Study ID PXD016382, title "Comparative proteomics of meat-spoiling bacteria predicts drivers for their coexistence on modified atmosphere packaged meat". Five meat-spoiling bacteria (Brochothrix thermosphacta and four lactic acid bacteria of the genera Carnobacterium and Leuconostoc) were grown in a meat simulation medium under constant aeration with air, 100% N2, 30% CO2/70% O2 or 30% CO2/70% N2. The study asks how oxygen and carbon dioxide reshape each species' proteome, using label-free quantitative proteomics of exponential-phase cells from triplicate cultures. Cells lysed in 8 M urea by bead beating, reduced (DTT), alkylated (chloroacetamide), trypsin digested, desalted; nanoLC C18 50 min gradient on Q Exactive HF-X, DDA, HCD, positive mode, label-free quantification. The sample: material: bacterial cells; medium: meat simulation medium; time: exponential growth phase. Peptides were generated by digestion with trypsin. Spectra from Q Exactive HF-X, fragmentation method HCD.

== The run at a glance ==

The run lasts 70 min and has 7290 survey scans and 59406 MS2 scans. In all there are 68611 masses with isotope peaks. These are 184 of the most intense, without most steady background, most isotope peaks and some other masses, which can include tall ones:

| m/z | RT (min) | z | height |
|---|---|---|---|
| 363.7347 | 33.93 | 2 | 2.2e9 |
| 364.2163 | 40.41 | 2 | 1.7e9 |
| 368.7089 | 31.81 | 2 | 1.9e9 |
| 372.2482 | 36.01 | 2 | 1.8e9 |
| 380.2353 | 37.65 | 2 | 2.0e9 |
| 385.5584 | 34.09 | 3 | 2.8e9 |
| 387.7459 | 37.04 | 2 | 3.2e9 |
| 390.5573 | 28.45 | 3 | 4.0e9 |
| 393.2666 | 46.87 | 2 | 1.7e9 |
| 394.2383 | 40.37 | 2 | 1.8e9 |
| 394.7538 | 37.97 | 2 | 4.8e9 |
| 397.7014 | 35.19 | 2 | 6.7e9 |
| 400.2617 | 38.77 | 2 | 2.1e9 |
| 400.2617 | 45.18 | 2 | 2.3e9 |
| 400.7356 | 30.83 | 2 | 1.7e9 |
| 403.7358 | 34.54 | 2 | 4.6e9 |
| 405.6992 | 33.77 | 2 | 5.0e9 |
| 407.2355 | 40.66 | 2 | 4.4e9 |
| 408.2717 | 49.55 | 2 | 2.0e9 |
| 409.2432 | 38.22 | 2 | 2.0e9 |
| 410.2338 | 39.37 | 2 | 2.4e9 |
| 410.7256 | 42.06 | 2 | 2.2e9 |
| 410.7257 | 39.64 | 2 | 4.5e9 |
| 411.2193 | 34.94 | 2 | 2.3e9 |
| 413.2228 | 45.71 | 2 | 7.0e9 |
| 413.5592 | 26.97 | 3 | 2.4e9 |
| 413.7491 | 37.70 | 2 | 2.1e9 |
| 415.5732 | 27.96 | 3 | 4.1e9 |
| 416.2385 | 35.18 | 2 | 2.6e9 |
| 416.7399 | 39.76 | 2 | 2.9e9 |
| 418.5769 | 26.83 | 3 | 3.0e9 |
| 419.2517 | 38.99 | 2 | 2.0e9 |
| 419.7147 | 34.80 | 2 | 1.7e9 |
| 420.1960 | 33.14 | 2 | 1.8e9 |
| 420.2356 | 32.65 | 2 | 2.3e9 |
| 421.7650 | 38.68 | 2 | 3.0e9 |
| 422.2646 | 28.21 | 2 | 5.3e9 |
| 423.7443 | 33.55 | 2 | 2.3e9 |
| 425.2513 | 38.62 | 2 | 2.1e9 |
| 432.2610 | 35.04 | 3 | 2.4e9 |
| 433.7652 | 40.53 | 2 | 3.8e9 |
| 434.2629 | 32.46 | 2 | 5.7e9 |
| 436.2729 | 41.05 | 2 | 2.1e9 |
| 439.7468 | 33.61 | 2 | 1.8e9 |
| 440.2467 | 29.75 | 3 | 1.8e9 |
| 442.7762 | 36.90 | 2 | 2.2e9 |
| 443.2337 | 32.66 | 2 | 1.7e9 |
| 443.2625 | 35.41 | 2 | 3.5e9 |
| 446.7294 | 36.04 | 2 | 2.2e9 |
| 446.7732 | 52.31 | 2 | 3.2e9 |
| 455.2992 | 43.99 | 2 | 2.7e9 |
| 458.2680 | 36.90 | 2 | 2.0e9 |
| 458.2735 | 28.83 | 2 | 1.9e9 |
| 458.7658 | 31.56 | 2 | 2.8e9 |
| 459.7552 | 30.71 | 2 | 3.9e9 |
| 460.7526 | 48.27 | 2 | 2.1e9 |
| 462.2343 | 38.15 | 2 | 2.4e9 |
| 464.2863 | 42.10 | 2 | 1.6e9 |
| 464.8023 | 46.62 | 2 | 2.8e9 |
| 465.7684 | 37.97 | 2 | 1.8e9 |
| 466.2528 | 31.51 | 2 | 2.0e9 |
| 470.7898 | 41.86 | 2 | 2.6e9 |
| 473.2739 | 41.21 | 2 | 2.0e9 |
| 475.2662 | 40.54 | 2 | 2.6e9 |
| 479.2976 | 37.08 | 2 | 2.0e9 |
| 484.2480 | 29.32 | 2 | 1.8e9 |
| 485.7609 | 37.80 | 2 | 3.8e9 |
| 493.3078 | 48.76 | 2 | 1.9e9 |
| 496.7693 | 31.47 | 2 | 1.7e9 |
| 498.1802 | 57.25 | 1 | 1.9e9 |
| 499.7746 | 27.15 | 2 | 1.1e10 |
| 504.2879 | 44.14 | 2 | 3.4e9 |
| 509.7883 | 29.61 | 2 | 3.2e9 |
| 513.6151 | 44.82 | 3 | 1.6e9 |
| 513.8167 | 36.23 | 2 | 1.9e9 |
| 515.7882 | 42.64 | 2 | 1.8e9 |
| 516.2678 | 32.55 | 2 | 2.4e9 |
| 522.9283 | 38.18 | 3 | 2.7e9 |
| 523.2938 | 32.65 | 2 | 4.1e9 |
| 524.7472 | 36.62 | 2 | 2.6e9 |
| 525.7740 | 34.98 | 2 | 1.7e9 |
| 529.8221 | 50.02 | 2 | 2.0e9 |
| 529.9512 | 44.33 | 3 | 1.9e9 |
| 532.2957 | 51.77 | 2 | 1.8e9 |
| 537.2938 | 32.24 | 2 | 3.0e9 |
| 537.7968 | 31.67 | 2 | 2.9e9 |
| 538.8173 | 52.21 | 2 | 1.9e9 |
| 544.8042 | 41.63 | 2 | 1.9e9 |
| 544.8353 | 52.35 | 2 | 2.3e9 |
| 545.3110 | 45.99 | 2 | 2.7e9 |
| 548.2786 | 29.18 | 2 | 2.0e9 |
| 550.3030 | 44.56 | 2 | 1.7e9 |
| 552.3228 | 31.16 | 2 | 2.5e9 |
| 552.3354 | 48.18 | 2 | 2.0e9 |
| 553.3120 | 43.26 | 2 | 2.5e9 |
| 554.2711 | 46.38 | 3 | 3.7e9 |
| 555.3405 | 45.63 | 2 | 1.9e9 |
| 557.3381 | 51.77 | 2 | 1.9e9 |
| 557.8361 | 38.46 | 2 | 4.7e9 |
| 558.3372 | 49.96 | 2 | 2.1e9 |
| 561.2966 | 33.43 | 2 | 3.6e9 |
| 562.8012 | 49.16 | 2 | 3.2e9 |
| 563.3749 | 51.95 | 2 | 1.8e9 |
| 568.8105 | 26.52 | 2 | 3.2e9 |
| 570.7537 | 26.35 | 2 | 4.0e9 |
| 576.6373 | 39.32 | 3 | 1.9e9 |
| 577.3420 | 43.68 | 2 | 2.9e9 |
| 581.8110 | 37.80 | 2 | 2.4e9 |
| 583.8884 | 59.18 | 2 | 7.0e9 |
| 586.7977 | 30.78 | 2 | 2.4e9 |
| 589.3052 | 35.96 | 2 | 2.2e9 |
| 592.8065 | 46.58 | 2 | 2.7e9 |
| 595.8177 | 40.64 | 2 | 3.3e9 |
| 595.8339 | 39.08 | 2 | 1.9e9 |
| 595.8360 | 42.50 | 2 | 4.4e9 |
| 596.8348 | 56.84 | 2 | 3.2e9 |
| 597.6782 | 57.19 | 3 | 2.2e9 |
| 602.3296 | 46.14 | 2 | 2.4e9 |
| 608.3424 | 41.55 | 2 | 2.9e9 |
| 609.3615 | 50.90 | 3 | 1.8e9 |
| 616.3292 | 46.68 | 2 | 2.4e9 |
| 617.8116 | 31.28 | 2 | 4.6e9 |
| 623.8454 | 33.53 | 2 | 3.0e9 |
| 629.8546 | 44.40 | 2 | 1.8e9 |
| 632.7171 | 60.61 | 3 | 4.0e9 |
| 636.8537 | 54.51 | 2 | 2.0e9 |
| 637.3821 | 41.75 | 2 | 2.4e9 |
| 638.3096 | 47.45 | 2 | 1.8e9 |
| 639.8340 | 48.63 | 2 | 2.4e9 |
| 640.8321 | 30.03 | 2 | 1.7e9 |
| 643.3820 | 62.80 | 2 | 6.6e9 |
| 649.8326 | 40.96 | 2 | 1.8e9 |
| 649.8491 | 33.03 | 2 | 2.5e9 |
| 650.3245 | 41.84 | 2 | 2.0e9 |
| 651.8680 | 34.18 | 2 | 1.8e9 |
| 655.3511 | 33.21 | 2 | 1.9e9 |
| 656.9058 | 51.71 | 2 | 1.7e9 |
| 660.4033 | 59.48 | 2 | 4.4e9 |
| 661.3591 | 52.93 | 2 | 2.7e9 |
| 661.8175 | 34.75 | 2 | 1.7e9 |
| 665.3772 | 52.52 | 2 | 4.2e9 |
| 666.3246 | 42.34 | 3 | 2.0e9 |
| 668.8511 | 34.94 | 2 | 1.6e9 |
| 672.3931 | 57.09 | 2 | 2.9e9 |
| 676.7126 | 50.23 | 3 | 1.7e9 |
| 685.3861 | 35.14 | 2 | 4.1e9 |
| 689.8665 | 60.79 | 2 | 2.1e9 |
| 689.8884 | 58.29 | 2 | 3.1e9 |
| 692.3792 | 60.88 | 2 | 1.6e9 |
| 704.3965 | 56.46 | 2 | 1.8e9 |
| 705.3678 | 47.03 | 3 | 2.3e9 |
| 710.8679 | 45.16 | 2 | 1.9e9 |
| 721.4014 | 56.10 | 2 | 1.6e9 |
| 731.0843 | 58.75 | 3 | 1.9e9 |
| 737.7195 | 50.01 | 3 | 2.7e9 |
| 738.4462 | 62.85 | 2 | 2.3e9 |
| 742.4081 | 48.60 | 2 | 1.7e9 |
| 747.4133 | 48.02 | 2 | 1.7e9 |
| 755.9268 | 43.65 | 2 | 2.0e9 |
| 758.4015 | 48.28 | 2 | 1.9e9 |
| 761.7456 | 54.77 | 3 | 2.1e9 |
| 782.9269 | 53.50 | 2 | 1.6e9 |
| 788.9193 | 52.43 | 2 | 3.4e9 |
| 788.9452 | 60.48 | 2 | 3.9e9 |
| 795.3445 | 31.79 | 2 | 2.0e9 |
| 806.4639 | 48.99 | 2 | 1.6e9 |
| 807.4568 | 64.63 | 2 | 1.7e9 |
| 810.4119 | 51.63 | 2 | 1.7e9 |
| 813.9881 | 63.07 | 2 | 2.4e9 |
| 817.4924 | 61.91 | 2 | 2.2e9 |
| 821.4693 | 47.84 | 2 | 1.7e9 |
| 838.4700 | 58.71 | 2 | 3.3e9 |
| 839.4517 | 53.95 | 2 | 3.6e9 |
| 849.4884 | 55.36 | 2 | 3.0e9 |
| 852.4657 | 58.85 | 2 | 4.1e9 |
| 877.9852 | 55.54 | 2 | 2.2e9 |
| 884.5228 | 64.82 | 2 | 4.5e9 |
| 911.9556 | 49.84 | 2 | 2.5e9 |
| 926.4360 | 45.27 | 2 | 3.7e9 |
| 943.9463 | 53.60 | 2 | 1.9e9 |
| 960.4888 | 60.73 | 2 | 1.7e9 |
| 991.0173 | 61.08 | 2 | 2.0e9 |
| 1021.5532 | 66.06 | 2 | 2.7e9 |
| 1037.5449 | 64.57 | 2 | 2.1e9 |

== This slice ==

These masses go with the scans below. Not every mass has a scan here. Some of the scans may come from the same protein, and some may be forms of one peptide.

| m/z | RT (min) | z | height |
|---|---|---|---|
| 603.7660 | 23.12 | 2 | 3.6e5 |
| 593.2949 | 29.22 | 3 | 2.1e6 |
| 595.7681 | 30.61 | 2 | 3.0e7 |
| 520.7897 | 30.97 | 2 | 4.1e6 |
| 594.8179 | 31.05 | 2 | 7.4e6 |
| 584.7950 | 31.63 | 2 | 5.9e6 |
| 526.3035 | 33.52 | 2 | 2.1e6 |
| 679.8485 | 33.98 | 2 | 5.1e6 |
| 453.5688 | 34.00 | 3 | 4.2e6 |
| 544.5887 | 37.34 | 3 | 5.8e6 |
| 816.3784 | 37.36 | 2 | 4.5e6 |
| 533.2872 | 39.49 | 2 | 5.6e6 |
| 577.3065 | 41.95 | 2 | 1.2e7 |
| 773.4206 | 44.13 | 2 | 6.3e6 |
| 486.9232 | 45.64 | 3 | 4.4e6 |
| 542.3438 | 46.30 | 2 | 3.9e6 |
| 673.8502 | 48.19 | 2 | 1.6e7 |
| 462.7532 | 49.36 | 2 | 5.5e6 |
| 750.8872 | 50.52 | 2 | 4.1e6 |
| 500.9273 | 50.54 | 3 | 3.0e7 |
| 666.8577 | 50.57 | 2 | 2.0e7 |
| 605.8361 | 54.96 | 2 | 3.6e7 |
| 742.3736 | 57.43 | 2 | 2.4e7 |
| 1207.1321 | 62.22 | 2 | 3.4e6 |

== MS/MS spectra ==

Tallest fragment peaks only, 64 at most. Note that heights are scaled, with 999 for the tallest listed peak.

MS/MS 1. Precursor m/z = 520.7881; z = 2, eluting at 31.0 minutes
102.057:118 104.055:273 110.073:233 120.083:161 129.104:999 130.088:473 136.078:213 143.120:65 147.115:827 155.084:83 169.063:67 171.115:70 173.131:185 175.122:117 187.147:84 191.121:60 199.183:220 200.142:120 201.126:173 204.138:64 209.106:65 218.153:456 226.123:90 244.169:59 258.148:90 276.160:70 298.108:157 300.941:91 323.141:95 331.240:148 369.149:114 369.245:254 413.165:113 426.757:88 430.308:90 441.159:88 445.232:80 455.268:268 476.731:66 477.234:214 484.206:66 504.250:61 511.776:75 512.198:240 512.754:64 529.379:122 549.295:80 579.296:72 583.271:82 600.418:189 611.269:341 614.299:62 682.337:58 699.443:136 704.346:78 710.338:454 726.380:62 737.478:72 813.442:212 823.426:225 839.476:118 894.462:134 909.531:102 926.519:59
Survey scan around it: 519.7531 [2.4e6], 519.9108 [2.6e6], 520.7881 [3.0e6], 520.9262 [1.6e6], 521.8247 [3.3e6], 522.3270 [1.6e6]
Matched peaks:
  147.115 y1
  218.153 y2
  331.240 y3
  430.308 y4
  529.379 y5
  600.418 y6
  737.478 y7
  369.245 y7²⁺
  426.757 y8²⁺
  909.531 y9
  455.268 y9²⁺
  441.159 b4
  512.198 b5
  611.269 b6
  710.338 b7
  823.426 b8
  894.462 b9
  129.104 y1-H2O
  130.088 y1-NH3
  200.142 y2-H2O
  201.126 y2-NH3
  413.165 a4
  484.206 a5
  583.271 a6
  143.120 int AV-CO
  171.115 int AV
  209.106 int HA
  104.055 imm. M
  110.073 imm. H
Proposed peptides:
* MGDHAVVLAK - 0.99
Protein: Phosphate-specific transport system accessory protein PhoU (phoU, A0A1D2LIX4)

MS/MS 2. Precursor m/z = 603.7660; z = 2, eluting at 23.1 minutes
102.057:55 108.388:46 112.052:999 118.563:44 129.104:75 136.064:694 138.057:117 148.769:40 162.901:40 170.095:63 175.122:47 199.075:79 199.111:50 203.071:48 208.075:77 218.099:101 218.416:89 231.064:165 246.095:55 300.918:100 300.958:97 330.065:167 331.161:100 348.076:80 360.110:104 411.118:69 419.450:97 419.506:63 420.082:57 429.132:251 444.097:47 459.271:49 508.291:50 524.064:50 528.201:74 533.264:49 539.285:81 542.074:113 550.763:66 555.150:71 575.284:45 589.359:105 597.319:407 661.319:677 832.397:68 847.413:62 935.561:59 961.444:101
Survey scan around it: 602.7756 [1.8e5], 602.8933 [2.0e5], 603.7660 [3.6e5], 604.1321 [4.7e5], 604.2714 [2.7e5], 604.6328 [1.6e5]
Matched peaks:
  175.122 y1
  661.319 y5
  331.161 y5²⁺
  847.413 y7
  231.064 b2
  360.110 b3
  597.319 y5-CH4SO
  429.132 b4-H2O
  528.201 b5-H2O
  203.071 a2
  102.057 imm. E
Proposed peptides:
* DDESVPQNM(+15.99)R - 0.90
Protein: 5-amino-6-ribitylamino-2,4(1H, 3H)-pyrimidinedione 5'-phosphate phosphatase (Promiscuous) (ribZC, A0A1D2KYN2)

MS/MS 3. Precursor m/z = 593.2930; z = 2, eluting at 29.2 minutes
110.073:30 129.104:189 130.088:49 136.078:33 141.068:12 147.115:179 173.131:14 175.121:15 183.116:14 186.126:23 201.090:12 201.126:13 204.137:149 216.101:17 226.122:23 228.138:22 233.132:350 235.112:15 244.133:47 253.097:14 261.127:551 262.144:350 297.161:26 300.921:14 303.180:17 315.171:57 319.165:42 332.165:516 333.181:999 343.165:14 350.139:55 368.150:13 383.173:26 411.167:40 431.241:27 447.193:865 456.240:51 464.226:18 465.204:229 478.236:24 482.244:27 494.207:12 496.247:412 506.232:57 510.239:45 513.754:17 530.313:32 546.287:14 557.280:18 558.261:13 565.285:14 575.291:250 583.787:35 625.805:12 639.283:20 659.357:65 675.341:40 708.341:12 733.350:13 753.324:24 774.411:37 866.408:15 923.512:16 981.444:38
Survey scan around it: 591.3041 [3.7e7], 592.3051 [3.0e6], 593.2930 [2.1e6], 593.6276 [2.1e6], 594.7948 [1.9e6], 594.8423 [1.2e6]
Matched peaks:
  147.115 y1
  204.137 y2
  319.165 y3
  244.133 b2
  981.444 b8
  129.104 y1-H2O
  130.088 y1-NH3
  186.126 y2-H2O
  226.122 b2-H2O
  583.787 prec-H2O²⁺
  136.078 imm. Y
Proposed peptides:
* DKNYVVM(+15.99)DGK selected as M+1 - 0.45
* other - 0.55
Protein: Protein translocase subunit SecA (secA, A0A2X0Q177), if the peptide is right

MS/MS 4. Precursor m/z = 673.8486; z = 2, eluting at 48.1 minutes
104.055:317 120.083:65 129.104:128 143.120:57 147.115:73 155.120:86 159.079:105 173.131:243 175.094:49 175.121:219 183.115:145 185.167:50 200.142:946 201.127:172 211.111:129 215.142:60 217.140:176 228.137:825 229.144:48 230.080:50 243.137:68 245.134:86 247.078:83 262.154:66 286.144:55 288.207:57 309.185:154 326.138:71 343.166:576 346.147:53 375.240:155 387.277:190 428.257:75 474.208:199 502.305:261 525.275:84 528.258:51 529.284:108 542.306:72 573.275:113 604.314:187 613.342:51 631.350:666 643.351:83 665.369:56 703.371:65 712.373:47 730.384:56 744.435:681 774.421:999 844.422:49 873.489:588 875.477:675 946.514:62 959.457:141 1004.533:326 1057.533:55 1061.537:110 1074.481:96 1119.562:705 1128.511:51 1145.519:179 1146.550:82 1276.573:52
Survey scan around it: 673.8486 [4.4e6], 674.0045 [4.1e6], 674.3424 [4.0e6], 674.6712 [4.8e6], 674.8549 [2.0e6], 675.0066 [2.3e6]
Matched peaks:
  175.121 y1
  262.154 y2
  375.240 y3
  604.314 y5
  774.421 y7
  873.489 y8
  1004.533 y9
  1119.562 y10
  228.137 b2
  343.166 b3
  474.208 b4
  573.275 b5
  211.111 b2-NH3
  326.138 b3-NH3
  200.142 a2
  173.131 int IS-CO
  183.115 int IS-H2O
  201.127 int IS
  230.080 int ND
  247.078 int DM
  346.147 int DMV
  104.055 imm. M
  229.144 b2 13C
Proposed peptides:
* NLDMVVANDISR - 0.99
Protein: Coenzyme A biosynthesis bifunctional protein CoaBC (coaBC, A0A2X0R907)

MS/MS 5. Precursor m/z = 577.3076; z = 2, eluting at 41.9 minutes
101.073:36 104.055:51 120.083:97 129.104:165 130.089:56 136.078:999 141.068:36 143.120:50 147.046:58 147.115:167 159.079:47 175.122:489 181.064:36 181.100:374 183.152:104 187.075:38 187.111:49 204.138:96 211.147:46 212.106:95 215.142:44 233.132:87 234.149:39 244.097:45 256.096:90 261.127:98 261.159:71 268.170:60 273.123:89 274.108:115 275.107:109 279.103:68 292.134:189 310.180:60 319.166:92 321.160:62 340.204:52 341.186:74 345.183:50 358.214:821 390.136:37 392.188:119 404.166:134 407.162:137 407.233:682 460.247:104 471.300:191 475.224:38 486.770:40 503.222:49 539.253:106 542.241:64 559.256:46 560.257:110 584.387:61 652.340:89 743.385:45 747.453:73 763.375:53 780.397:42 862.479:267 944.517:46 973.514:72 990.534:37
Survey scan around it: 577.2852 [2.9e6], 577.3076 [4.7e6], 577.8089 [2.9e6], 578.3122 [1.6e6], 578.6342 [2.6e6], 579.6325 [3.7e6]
Matched peaks:
  147.115 y1
  261.159 y2
  358.214 y3
  471.300 y4
  584.387 y5
  747.453 y6
  862.479 y7
  990.534 y8
  292.134 b2
  407.162 b3
  129.104 y1-H2O
  130.089 y1-NH3
  340.204 y3-H2O
  341.186 y3-NH3
  973.514 y8-NH3
  486.770 y8-H2O²⁺
  275.107 b2-NH3
  390.136 b3-NH3
  183.152 int LP-CO
  211.147 int LP
  212.106 int PN
  244.097 int QD
  279.103 int DY
  392.188 int DYI
  101.073 imm. Q
  136.078 imm. Y
Proposed peptides:
* YQDYILPNK - 0.99
Protein: Lipoprotein (metQ, A0A1D2LEG8)

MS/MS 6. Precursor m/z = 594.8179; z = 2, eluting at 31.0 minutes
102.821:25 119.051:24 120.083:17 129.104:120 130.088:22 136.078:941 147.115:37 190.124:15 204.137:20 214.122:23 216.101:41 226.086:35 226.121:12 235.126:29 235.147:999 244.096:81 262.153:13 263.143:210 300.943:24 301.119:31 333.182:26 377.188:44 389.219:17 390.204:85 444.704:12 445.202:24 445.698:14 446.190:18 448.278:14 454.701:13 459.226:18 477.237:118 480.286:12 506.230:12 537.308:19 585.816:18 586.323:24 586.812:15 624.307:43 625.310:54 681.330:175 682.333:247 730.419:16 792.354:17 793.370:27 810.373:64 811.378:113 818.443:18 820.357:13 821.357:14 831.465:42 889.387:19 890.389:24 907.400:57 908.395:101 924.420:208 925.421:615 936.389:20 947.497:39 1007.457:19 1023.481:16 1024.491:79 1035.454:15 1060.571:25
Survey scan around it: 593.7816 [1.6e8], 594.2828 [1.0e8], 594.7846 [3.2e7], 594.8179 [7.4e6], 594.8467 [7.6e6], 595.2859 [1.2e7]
Matched peaks:
  147.115 y1
  204.137 y2
  389.219 y4
  730.419 y7
  831.465 y8
  480.286 y9²⁺
  537.308 y10²⁺
  459.226 b4
  129.104 y1-H2O
  130.088 y1-NH3
  585.816 prec-H2O²⁺
  586.323 prec-H2O²⁺ 13C
Proposed peptides:
* DNKTDLINAGK - 0.90
Protein: Lipoprotein (metQ, A0A1D2LEG8)
Probable second peptide in the scan: YVNEGFSGGEK, 2+, precursor 593.78. Ions: b2 263.143, y3 333.182, b3 377.188, y4 390.204, y5 477.237, b4 506.230, y6 624.307, y7 681.330, y8 810.373, y9 924.420, y10 1023.481

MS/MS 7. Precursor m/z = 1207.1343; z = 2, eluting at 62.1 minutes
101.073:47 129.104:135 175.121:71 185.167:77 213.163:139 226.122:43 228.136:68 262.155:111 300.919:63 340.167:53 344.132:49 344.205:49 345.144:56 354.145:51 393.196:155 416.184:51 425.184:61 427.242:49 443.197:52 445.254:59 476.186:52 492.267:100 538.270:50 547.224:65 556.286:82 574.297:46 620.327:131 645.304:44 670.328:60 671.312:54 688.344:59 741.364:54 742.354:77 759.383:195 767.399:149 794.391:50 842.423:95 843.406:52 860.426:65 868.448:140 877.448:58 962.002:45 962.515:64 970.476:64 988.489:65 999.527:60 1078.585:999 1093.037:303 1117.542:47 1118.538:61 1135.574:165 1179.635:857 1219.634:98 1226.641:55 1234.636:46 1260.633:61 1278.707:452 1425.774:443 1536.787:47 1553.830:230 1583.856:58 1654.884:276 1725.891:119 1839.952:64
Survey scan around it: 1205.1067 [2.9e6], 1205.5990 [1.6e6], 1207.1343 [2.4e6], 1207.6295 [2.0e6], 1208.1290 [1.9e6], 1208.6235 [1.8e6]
Matched peaks:
  175.121 y1
  262.155 y2
  393.196 y3
  492.267 y4
  620.327 y5
  767.399 y6
  868.448 y7
  1078.585 y9
  1179.635 y10
  1278.707 y11
  1425.774 y12
  1553.830 y13
  1654.884 y14
  1839.952 y16
  213.163 b2
  344.205 b3
  445.254 b4
  574.297 b5
  688.344 b6
  759.383 b7
  860.426 b8
  988.489 b9
  1234.636 b11
  427.242 b4-H2O
  556.286 b5-H2O
  670.328 b6-H2O
  671.312 b6-NH3
  741.364 b7-H2O
  742.354 b7-NH3
  842.423 b8-H2O
  843.406 b8-NH3
  970.476 b9-H2O
  1117.542 b10-H2O
  1118.538 b10-NH3
  185.167 a2
  228.136 int QV
  345.144 int TEN
  416.184 int TENA
  476.186 int MTEN
  101.073 imm. Q
Proposed peptides:
* VIMTENATQFVTPLTFQVMSR - 0.99
Protein: Coenzyme A biosynthesis bifunctional protein CoaBC (coaBC, A0A2X0R907)

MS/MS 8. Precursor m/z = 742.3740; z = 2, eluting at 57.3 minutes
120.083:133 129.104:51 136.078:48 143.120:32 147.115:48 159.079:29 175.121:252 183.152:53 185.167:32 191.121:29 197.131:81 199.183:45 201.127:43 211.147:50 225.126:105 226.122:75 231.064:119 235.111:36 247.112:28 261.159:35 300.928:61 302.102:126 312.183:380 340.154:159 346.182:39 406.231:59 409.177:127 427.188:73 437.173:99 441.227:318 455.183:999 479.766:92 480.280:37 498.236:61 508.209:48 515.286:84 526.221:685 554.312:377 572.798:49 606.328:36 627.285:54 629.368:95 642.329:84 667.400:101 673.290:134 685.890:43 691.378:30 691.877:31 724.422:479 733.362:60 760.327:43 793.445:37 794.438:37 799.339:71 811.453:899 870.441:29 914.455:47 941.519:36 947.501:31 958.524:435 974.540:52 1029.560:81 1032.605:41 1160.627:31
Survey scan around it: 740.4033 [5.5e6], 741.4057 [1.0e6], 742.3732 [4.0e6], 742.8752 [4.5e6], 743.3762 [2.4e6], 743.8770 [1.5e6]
Matched peaks:
  175.121 y1
  312.183 y2
  441.227 y3
  554.312 y4
  667.400 y5
  724.422 y6
  811.453 y7
  406.231 y7²⁺
  958.524 y8
  479.766 y8²⁺
  1029.560 y9
  515.286 y9²⁺
  572.798 y10²⁺
  225.126 b2
  340.154 b3
  455.183 b4
  526.221 b5
  673.290 b6
  760.327 b7
  793.445 y7-H2O
  437.173 b4-H2O
  508.209 b5-H2O
  799.339 b8-H2O
  197.131 a2
  427.188 a4
  733.362 prec-H2O²⁺
  231.064 int DD
  235.111 int FS
  302.102 int DDA
  120.083 imm. F
Proposed peptides:
* (-17.03)-QLDDAFSGIIEHR - 0.99
Protein: 5-amino-6-ribitylamino-2,4(1H, 3H)-pyrimidinedione 5'-phosphate phosphatase (Promiscuous) (ribZC, A0A1D2KYN2)

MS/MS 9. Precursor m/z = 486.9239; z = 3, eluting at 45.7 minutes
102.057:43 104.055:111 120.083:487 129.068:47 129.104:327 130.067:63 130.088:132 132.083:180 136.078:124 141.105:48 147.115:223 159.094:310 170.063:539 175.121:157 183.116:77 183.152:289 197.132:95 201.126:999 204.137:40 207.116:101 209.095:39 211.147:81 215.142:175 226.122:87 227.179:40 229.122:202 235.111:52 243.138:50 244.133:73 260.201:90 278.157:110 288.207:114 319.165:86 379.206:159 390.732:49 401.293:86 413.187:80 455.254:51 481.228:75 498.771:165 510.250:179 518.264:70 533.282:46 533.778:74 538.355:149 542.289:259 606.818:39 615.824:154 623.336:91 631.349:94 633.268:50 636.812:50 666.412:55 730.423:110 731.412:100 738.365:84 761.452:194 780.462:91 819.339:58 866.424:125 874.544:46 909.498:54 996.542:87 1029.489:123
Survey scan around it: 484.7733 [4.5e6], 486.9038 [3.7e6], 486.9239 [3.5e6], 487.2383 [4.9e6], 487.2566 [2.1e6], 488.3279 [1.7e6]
Matched peaks:
  175.121 y1
  288.207 y2
  401.293 y3
  538.355 y4
  666.412 y5
  780.462 y6
  390.732 y6²⁺
  909.498 y7
  455.254 y7²⁺
  996.542 y8
  498.771 y8²⁺
  542.289 y9²⁺
  615.824 y10²⁺
  229.122 b2
  533.282 y9-H2O²⁺
  533.778 y9-NH3²⁺
  606.818 y10-H2O²⁺
  201.126 a2
  102.057 imm. E
  120.083 imm. F
Proposed peptides:
* DLFSSENQHLIR - 0.99
Protein: Protein translocase subunit SecA (secA, A0A2X0Q177)
Probable second peptide in the scan: WDKYGADLMTMK, 3+, precursor 486.91. Ions: y1 147.115, y2 278.157, y3 379.206, y4 510.250, y5 623.336, y6 738.365, y8 866.424, y9 1029.489

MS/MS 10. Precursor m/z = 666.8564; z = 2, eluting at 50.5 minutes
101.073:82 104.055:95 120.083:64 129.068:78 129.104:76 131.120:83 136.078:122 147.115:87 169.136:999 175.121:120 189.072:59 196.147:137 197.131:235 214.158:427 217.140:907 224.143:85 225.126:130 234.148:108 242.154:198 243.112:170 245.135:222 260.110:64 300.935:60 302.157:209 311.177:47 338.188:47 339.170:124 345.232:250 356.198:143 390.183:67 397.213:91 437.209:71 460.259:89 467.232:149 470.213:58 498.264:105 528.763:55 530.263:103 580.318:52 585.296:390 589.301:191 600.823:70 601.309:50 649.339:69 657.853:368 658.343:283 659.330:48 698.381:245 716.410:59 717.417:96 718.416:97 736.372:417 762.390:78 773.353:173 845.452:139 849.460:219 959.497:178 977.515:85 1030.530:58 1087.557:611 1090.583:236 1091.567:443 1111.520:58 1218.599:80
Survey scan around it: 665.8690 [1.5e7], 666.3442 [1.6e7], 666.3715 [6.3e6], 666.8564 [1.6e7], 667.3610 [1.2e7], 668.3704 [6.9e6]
Matched peaks:
  175.121 y1
  345.232 y3
  460.259 y4
  589.301 y5
  736.372 y6
  849.460 y7
  977.515 y8
  1091.567 y9
  242.154 b2
  356.198 b3
  959.497 y8-H2O
  224.143 b2-H2O
  225.126 b2-NH3
  338.188 b3-H2O
  339.170 b3-NH3
  467.232 b4-NH3
  580.318 b5-NH3
  101.073 a1
  214.158 a2
  657.853 prec-H2O²⁺
  658.343 prec-NH3²⁺
  120.083 imm. F
Proposed peptides:
* QINQLFEDGIR - 0.99
Protein: Coenzyme A biosynthesis bifunctional protein CoaBC (coaBC, A0A2X0R907)

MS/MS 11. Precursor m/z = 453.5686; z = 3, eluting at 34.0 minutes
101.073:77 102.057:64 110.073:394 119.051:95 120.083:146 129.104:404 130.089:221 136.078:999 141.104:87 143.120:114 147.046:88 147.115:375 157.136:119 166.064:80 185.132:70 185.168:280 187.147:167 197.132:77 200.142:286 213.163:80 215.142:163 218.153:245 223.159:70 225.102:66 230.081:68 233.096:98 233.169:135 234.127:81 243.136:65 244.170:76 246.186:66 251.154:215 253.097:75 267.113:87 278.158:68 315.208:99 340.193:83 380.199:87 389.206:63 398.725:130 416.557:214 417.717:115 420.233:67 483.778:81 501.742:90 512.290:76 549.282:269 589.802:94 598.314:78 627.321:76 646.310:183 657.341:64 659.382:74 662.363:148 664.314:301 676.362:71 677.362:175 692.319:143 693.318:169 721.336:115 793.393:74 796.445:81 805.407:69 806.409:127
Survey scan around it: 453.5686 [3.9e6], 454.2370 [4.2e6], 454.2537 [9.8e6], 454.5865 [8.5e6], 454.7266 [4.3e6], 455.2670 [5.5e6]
Matched peaks:
  147.115 y1
  218.153 y2
  659.382 y6
  796.445 y7
  398.725 y7²⁺
  483.778 y9²⁺
  598.314 y11²⁺
  129.104 y1-H2O
  130.089 y1-NH3
  200.142 y2-H2O
  589.802 y11-NH3²⁺
  101.073 imm. Q
  102.057 imm. E
  110.073 imm. H
  136.078 imm. Y
Proposed peptides:
* YNDGIHQALEAK - 0.99
Protein: Protein translocase subunit SecA (secA, A0A2X0Q177)

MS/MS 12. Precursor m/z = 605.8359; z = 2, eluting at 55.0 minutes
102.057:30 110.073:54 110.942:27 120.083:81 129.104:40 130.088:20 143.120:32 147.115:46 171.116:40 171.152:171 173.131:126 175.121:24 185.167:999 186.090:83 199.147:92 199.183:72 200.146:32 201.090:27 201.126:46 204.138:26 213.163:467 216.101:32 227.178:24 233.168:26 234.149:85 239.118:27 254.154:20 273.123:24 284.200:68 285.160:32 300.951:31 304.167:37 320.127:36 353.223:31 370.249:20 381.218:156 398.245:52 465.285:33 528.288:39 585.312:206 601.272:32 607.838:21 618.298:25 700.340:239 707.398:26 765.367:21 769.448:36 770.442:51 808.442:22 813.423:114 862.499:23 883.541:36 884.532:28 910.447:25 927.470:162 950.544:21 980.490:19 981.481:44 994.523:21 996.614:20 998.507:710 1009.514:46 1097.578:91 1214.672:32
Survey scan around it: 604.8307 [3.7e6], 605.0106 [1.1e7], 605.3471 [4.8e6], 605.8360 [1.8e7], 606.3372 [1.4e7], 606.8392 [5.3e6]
Matched peaks:
  147.115 y1
  234.149 y2
  381.218 y3
  528.288 y4
  585.312 y5
  700.340 y6
  813.423 y7
  927.470 y8
  998.507 y9
  1097.578 y10
  213.163 b2
  284.200 b3
  398.245 b4
  129.104 y1-H2O
  130.088 y1-NH3
  910.447 y8-NH3
  980.490 y9-H2O
  981.481 y9-NH3
  185.167 a2
  370.249 a4
  143.120 int VA-CO
  171.116 int VA
  186.090 int AN
  285.160 int VAN
  320.127 int DGF
  120.083 imm. F
Proposed peptides:
* IVANIDGFFSK - 0.99
Protein: Coenzyme A biosynthesis bifunctional protein CoaBC (coaBC, A0A2X0R907)

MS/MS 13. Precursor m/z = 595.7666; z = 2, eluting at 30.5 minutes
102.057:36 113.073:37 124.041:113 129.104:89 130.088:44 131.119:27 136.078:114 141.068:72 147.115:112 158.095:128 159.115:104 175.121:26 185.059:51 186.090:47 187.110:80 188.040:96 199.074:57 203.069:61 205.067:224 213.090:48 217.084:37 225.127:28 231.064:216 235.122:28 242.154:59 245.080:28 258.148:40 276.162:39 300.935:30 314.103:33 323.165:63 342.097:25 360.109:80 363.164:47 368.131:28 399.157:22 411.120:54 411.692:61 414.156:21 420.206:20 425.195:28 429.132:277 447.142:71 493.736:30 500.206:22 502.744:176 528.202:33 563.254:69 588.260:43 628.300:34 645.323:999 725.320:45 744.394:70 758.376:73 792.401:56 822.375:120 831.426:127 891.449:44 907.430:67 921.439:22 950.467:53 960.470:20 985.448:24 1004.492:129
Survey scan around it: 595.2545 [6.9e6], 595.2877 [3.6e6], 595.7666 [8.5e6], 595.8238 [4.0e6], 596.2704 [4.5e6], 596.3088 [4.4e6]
Relative to scan 2, the neutral mass is about 16.00 Da lighter. Recurring here: that scan's b2, b3 and y1. Moved by the same mass, divided by the ion's charge: scan 2's y5 to 645.323, y5²⁺ to 323.165, y7 to 831.426.
Matched peaks:
  175.121 y1
  420.206 y3
  645.323 y5
  323.165 y5²⁺
  744.394 y6
  831.426 y7
  960.470 y8
  231.064 b2
  360.109 b3
  447.142 b4
  158.095 y1-NH3
  628.300 y5-NH3
  342.097 b3-H2O
  429.132 b4-H2O
  528.202 b5-H2O
  203.069 a2
  159.115 int SV-CO
  187.110 int SV
  199.074 int ES-H2O
  217.084 int ES
  245.080 int DE
  102.057 imm. E
Proposed peptides:
* DDESVPQNMR - 0.99
Protein: 5-amino-6-ribitylamino-2,4(1H, 3H)-pyrimidinedione 5'-phosphate phosphatase (Promiscuous) (ribZC, A0A1D2KYN2)

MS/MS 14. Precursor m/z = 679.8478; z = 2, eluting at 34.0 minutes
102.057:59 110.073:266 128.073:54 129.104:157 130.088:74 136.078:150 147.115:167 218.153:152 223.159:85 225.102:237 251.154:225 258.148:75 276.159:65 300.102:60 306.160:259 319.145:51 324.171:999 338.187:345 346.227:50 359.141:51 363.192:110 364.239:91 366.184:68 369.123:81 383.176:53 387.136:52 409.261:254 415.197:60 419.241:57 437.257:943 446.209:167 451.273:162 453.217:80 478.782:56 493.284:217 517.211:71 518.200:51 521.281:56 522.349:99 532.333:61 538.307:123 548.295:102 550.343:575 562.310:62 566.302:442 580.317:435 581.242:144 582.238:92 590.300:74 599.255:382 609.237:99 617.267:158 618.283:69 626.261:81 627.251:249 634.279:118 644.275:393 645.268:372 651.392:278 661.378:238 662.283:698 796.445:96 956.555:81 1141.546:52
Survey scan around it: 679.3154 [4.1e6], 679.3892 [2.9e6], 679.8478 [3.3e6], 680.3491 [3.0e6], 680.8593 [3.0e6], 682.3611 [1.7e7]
Same neutral mass as scan 11, at another charge and at about the same time. Recurring here: scan 11's y1, y2 and y7.
Matched peaks:
  147.115 y1
  218.153 y2
  796.445 y7
  1141.546 b10
  130.088 y1-NH3
  110.073 imm. H
  136.078 imm. Y
Proposed peptides:
* YNDGIHQALEAK - 0.90
Protein: Protein translocase subunit SecA (secA, A0A2X0Q177)

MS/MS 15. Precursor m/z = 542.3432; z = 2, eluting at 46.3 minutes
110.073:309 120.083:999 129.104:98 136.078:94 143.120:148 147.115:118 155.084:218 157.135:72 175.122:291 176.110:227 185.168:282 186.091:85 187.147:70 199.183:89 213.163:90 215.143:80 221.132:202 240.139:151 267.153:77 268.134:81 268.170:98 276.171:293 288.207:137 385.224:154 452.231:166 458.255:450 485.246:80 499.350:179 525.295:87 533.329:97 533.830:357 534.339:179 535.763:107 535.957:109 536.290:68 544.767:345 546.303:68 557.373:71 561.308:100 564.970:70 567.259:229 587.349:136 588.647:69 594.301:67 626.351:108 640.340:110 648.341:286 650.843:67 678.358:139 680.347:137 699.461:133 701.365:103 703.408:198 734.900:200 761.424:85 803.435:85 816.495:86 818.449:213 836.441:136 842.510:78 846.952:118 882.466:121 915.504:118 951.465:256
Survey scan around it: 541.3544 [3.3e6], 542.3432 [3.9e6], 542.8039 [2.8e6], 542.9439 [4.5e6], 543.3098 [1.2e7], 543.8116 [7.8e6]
Matched peaks:
  175.122 y1
  699.461 y6
  385.224 b3
  626.351 b5
  533.329 prec-H2O²⁺
  533.830 prec-NH3²⁺
Proposed peptides:
* RIDLQLIGR - 0.90
Protein: Protein translocase subunit SecA (secA, A0A2X0Q177)

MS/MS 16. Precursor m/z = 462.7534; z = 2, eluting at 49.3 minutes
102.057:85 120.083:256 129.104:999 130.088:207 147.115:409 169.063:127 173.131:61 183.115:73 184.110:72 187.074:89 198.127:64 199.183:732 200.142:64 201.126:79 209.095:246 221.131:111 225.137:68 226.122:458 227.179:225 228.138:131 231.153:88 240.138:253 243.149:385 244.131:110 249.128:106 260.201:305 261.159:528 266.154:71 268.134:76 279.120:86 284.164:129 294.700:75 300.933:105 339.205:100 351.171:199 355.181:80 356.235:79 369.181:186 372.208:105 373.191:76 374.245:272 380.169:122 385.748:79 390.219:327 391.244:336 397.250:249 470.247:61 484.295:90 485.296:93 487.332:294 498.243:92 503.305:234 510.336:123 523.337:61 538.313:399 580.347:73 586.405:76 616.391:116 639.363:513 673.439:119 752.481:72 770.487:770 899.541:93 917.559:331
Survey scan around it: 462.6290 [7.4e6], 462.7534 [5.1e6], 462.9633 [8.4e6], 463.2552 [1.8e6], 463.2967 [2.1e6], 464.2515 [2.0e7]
Matched peaks:
  147.115 y1
  260.201 y2
  391.244 y3
  538.313 y4
  639.363 y5
  187.074 b2
  129.104 y1-H2O
  130.088 y1-NH3
  169.063 b2-H2O
  268.134 b3-H2O
  369.181 b4-H2O
  102.057 a1
  380.169 int TFM
  120.083 imm. F
Proposed peptides:
* EGVTFMLK - 0.99
Protein: Protein translocase subunit SecA (secA, A0A2X0Q177)
Probable second peptide in the scan: ILNKFPSVLINK, 3+, precursor 462.63. Ions: b2 227.179, y2 261.159, y3 374.245, y4 487.332, y5 586.405, b5 616.391, y6 673.439, y7 770.487, y8 917.559

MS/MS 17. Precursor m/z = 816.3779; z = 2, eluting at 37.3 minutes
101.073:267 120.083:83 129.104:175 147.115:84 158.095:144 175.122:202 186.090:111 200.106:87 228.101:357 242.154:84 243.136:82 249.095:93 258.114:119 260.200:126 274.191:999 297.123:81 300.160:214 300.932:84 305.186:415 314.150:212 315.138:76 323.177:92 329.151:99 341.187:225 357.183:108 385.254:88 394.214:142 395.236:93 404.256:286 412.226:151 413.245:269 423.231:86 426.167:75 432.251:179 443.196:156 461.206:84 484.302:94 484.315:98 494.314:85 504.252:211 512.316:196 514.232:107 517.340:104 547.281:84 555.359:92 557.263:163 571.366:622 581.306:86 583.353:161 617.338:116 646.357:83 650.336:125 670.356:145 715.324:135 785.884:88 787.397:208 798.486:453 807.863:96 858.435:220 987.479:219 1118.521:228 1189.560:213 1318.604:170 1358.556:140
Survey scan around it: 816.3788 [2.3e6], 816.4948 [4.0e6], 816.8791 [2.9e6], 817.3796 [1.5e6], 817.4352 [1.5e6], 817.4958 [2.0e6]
Matched peaks:
  175.122 y1
  274.191 y2
  650.336 y5
  787.397 y6
  858.435 y7
  987.479 y8
  1118.521 y9
  1189.560 y10
  1318.604 y11
  186.090 b2
  314.150 b3
  443.196 b4
  514.232 b5
  1358.556 b12
  715.324 y12-NH3²⁺
  297.123 b3-NH3
  426.167 b4-NH3
  158.095 a2
  807.863 prec-NH3²⁺
  329.151 int AQE
  101.073 imm. Q
  120.083 imm. F
Proposed peptides:
* NAQEAMEAHNFDVR - 0.99
Protein: Protein translocase subunit SecA (secA, A0A2X0Q177)

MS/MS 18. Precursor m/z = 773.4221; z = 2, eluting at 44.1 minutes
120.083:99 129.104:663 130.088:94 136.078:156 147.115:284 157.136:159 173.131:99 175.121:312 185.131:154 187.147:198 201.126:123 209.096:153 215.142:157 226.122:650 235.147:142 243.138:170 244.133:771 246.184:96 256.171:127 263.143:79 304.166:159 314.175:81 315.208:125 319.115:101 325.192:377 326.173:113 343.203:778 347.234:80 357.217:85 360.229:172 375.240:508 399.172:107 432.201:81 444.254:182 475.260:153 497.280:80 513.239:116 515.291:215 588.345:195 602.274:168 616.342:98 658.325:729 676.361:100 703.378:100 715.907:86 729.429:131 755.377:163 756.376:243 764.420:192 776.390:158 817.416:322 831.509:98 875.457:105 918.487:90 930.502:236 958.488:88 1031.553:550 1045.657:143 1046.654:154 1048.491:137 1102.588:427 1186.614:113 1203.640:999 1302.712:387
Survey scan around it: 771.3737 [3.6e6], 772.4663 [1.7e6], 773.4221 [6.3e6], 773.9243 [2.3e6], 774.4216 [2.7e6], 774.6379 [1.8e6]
Matched peaks:
  147.115 y1
  246.184 y2
  360.229 y3
  475.260 y4
  588.345 y5
  703.378 y6
  817.416 y7
  930.502 y8
  1031.553 y9
  1102.588 y10
  1203.640 y11
  1302.712 y12
  715.907 y13²⁺
  244.133 b2
  343.203 b3
  444.254 b4
  515.291 b5
  616.342 b6
  729.429 b7
  1186.614 b11
  129.104 y1-H2O
  130.088 y1-NH3
  226.122 b2-H2O
  325.192 b3-H2O
  326.173 b3-NH3
  497.280 b5-H2O
  315.208 a3
  764.420 prec-H2O²⁺
  173.131 int VT-CO
  187.147 int TI-CO
  201.126 int VT
  215.142 int TI
Proposed peptides:
* DKVTATINDIDNVK - 0.99
Protein: Lipoprotein (metQ, A0A1D2LEG8)

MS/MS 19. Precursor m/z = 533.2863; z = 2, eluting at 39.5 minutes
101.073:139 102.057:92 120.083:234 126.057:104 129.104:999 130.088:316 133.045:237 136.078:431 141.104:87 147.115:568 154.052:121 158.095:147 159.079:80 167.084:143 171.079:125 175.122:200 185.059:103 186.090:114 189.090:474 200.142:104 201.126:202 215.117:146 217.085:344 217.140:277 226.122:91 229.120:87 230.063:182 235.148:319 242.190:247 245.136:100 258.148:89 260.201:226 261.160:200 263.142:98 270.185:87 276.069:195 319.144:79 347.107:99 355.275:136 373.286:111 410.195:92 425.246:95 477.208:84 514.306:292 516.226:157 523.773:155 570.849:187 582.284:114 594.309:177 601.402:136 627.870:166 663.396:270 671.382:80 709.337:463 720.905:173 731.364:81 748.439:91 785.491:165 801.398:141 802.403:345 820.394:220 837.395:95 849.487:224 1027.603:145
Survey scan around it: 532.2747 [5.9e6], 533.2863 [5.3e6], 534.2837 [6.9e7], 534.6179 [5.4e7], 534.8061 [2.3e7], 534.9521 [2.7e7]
Matched peaks:
  147.115 y1
  260.201 y2
  373.286 y3
  601.402 y5
  748.439 y6
  849.487 y7
  425.246 y7²⁺
  217.085 b2
  129.104 y1-H2O
  130.088 y1-NH3
  242.190 y2-H2O
  355.275 y3-H2O
  785.491 y7-CH4SO
  189.090 a2
  477.208 int TM(+15.99)DI
  102.057 imm. E
Proposed peptides:
* SETM(+15.99)DIIIK - 0.99
Protein: Coenzyme A biosynthesis bifunctional protein CoaBC (coaBC, A0A2X0R907)

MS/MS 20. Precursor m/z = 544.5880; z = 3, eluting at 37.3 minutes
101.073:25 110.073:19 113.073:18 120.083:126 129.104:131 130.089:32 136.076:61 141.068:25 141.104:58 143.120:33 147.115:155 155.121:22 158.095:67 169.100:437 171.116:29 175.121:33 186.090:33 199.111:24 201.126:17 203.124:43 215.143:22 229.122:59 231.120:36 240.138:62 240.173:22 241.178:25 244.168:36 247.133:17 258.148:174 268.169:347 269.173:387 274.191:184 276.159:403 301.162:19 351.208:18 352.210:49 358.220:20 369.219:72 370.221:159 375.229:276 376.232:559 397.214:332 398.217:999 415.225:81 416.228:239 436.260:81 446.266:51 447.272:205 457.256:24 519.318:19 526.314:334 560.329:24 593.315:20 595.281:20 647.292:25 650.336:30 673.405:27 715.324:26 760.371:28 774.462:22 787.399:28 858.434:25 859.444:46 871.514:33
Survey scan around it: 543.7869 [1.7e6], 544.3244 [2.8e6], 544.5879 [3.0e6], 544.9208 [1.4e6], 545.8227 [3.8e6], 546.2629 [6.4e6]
The same neutral mass as scan 17, in a different charge state and at about the same time. The peaks in common include that scan's b2, y1, y2, y5, y6 and y7.
Matched peaks:
  175.121 y1
  274.191 y2
  650.336 y5
  787.399 y6
  858.434 y7
  595.281 y10²⁺
  186.090 b2
  715.324 y12-NH3²⁺
  158.095 a2
  101.073 imm. Q
  110.073 imm. H
  120.083 imm. F
Proposed peptides:
* NAQEAMEAHNFDVR - 0.90
Protein: Protein translocase subunit SecA (secA, A0A2X0Q177)

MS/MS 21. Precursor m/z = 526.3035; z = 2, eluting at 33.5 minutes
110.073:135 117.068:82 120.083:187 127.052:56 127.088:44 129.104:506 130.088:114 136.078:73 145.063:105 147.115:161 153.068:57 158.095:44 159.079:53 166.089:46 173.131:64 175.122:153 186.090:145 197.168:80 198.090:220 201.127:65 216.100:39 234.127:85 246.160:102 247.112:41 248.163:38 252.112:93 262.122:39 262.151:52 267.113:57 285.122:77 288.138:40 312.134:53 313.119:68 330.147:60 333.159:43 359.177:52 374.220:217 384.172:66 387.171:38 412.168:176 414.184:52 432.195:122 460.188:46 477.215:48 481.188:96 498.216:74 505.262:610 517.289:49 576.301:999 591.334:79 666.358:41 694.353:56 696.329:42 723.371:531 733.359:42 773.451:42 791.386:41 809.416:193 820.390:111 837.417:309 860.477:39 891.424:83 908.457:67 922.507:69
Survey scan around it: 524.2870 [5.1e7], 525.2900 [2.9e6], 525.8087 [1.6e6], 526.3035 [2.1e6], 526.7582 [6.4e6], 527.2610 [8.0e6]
Matched peaks:
  147.115 y1
  248.163 y2
  696.329 y6
  809.416 y7
  922.507 y8
  129.104 y1-H2O
  130.088 y1-NH3
  517.289 prec-NH3²⁺
Proposed peptides:
* KILDMTTTK selected as M+1 - 0.85
* other - 0.15
Protein: Protein translocase subunit SecA (secA, A0A2X0Q177)

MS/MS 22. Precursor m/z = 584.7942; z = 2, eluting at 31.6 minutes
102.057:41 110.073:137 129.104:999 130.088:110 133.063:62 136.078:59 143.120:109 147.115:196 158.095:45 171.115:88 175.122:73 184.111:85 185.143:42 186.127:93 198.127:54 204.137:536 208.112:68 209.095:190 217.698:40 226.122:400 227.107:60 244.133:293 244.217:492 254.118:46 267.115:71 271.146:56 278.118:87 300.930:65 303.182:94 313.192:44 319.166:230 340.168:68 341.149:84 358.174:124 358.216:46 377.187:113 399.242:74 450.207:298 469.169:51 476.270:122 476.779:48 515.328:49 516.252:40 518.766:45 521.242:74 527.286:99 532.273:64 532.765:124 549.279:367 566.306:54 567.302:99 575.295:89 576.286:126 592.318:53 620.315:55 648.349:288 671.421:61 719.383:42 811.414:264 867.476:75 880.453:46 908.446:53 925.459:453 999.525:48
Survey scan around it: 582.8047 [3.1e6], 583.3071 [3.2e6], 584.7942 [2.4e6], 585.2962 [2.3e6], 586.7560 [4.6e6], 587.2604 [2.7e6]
Matched peaks:
  147.115 y1
  204.137 y2
  319.166 y3
  450.207 y4
  549.279 y5
  648.349 y6
  811.414 y7
  925.459 y8
  527.286 y9²⁺
  244.133 b2
  358.174 b3
  521.242 b4
  620.315 b5
  719.383 b6
  129.104 y1-H2O
  130.088 y1-NH3
  186.127 y2-H2O
  518.766 y9-NH3²⁺
  226.122 b2-H2O
  227.107 b2-NH3
  340.168 b3-H2O
  341.149 b3-NH3
  592.318 a5
  576.286 prec-NH3²⁺
  278.118 int NY
  377.187 int NYV
  136.078 imm. Y
Proposed peptides:
* DKNYVVMDGK - 0.99
Protein: Protein translocase subunit SecA (secA, A0A2X0Q177)

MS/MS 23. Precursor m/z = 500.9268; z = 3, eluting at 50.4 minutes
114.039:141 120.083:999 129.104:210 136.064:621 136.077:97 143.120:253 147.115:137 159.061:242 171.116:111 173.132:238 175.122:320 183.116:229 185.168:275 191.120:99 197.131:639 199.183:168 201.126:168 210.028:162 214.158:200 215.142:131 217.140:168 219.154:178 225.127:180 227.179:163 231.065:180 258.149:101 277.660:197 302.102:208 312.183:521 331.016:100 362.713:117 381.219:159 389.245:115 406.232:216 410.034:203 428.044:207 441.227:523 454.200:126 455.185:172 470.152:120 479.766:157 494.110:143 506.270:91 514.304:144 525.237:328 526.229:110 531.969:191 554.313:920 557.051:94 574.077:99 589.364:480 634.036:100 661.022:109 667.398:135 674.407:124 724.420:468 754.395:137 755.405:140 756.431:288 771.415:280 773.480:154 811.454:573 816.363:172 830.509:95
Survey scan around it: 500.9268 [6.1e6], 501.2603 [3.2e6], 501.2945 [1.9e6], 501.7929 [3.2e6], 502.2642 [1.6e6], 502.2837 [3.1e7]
Against scan 8, the neutral mass is about 17.03 Da heavier. The peaks in common include scan 8's y2, y3, y4, y5, y6, y7, y7²⁺ and y8²⁺.
Matched peaks:
  175.122 y1
  312.183 y2
  441.227 y3
  554.313 y4
  277.660 y4²⁺
  667.398 y5
  724.420 y6
  362.713 y6²⁺
  811.454 y7
  406.232 y7²⁺
  479.766 y8²⁺
  225.127 b2-NH3
  454.200 b4-H2O
  455.185 b4-NH3
  525.237 b5-H2O
  816.363 b8-H2O
  214.158 a2
  143.120 int GI-CO
  171.116 int GI
  199.183 int II-CO
  227.179 int II
  231.065 int DD
  258.149 int SGI
  302.102 int DDA
  120.083 imm. F
Proposed peptides:
* QLDDAFSGIIEHR - 0.99
Protein: 5-amino-6-ribitylamino-2,4(1H, 3H)-pyrimidinedione 5'-phosphate phosphatase (Promiscuous) (ribZC, A0A1D2KYN2)

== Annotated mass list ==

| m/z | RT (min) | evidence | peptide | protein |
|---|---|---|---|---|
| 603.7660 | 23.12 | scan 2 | DDESVPQNM(+15.99)R | ribZC |
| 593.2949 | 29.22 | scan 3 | DKNYVVM(+15.99)DGK selected as M+1 (only a guess) | secA, if the peptide is right |
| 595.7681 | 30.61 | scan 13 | DDESVPQNMR | ribZC |
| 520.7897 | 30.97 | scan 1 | MGDHAVVLAK | phoU |
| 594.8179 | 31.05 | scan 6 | DNKTDLINAGK | metQ |
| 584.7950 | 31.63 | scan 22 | DKNYVVMDGK | secA |
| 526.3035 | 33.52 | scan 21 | KILDMTTTK selected as M+1 | secA |
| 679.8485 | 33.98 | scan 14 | YNDGIHQALEAK | secA |
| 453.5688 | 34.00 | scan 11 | YNDGIHQALEAK | secA |
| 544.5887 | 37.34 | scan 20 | NAQEAMEAHNFDVR | secA |
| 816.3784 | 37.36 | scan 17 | NAQEAMEAHNFDVR | secA |
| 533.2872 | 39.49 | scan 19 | SETM(+15.99)DIIIK | coaBC |
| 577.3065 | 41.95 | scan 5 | YQDYILPNK | metQ |
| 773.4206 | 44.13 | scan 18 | DKVTATINDIDNVK | metQ |
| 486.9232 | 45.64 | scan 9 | DLFSSENQHLIR | secA |
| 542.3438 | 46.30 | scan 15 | RIDLQLIGR | secA |
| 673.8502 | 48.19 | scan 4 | NLDMVVANDISR | coaBC |
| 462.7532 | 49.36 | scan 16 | EGVTFMLK | secA |
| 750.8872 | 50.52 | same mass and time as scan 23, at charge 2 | QLDDAFSGIIEHR | ribZC |
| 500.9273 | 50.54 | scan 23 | QLDDAFSGIIEHR | ribZC |
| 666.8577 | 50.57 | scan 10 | QINQLFEDGIR | coaBC |
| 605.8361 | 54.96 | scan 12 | IVANIDGFFSK | coaBC |
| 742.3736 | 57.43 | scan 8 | (-17.03)-QLDDAFSGIIEHR | ribZC |
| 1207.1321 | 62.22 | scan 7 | VIMTENATQFVTPLTFQVMSR | coaBC |

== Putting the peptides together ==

- Scans 2, 8, 13 and 23: 2 peptides of 5-amino-6-ribitylamino-2,4(1H, 3H)-pyrimidinedione 5'-phosphate phosphatase (Promiscuous) (ribZC, A0A1D2KYN2). These scans cover residues 119-128 and 166-178 of its 276 residues.
- Scans 4, 7, 10, 12 and 19: 5 peptides of Coenzyme A biosynthesis bifunctional protein CoaBC (coaBC, A0A2X0R907). These scans cover residues 35-55, 135-145, 170-180, 263-271 and 342-353 of its 401 residues.
- Scans 5, 6 and 18: 3 peptides of Lipoprotein (metQ, A0A1D2LEG8). These scans cover residues 64-72, 96-106 and 161-174 of its 271 residues.
- Scans 9, 11, 14, 15, 16, 17, 20, 21 and 22: 7 peptides of Protein translocase subunit SecA (secA, A0A2X0Q177). These scans cover residues 271-282, 297-306, 323-334, 511-519, 574-587, 610-618 and 669-676 of its 806 residues. Scan 3 may belong here too.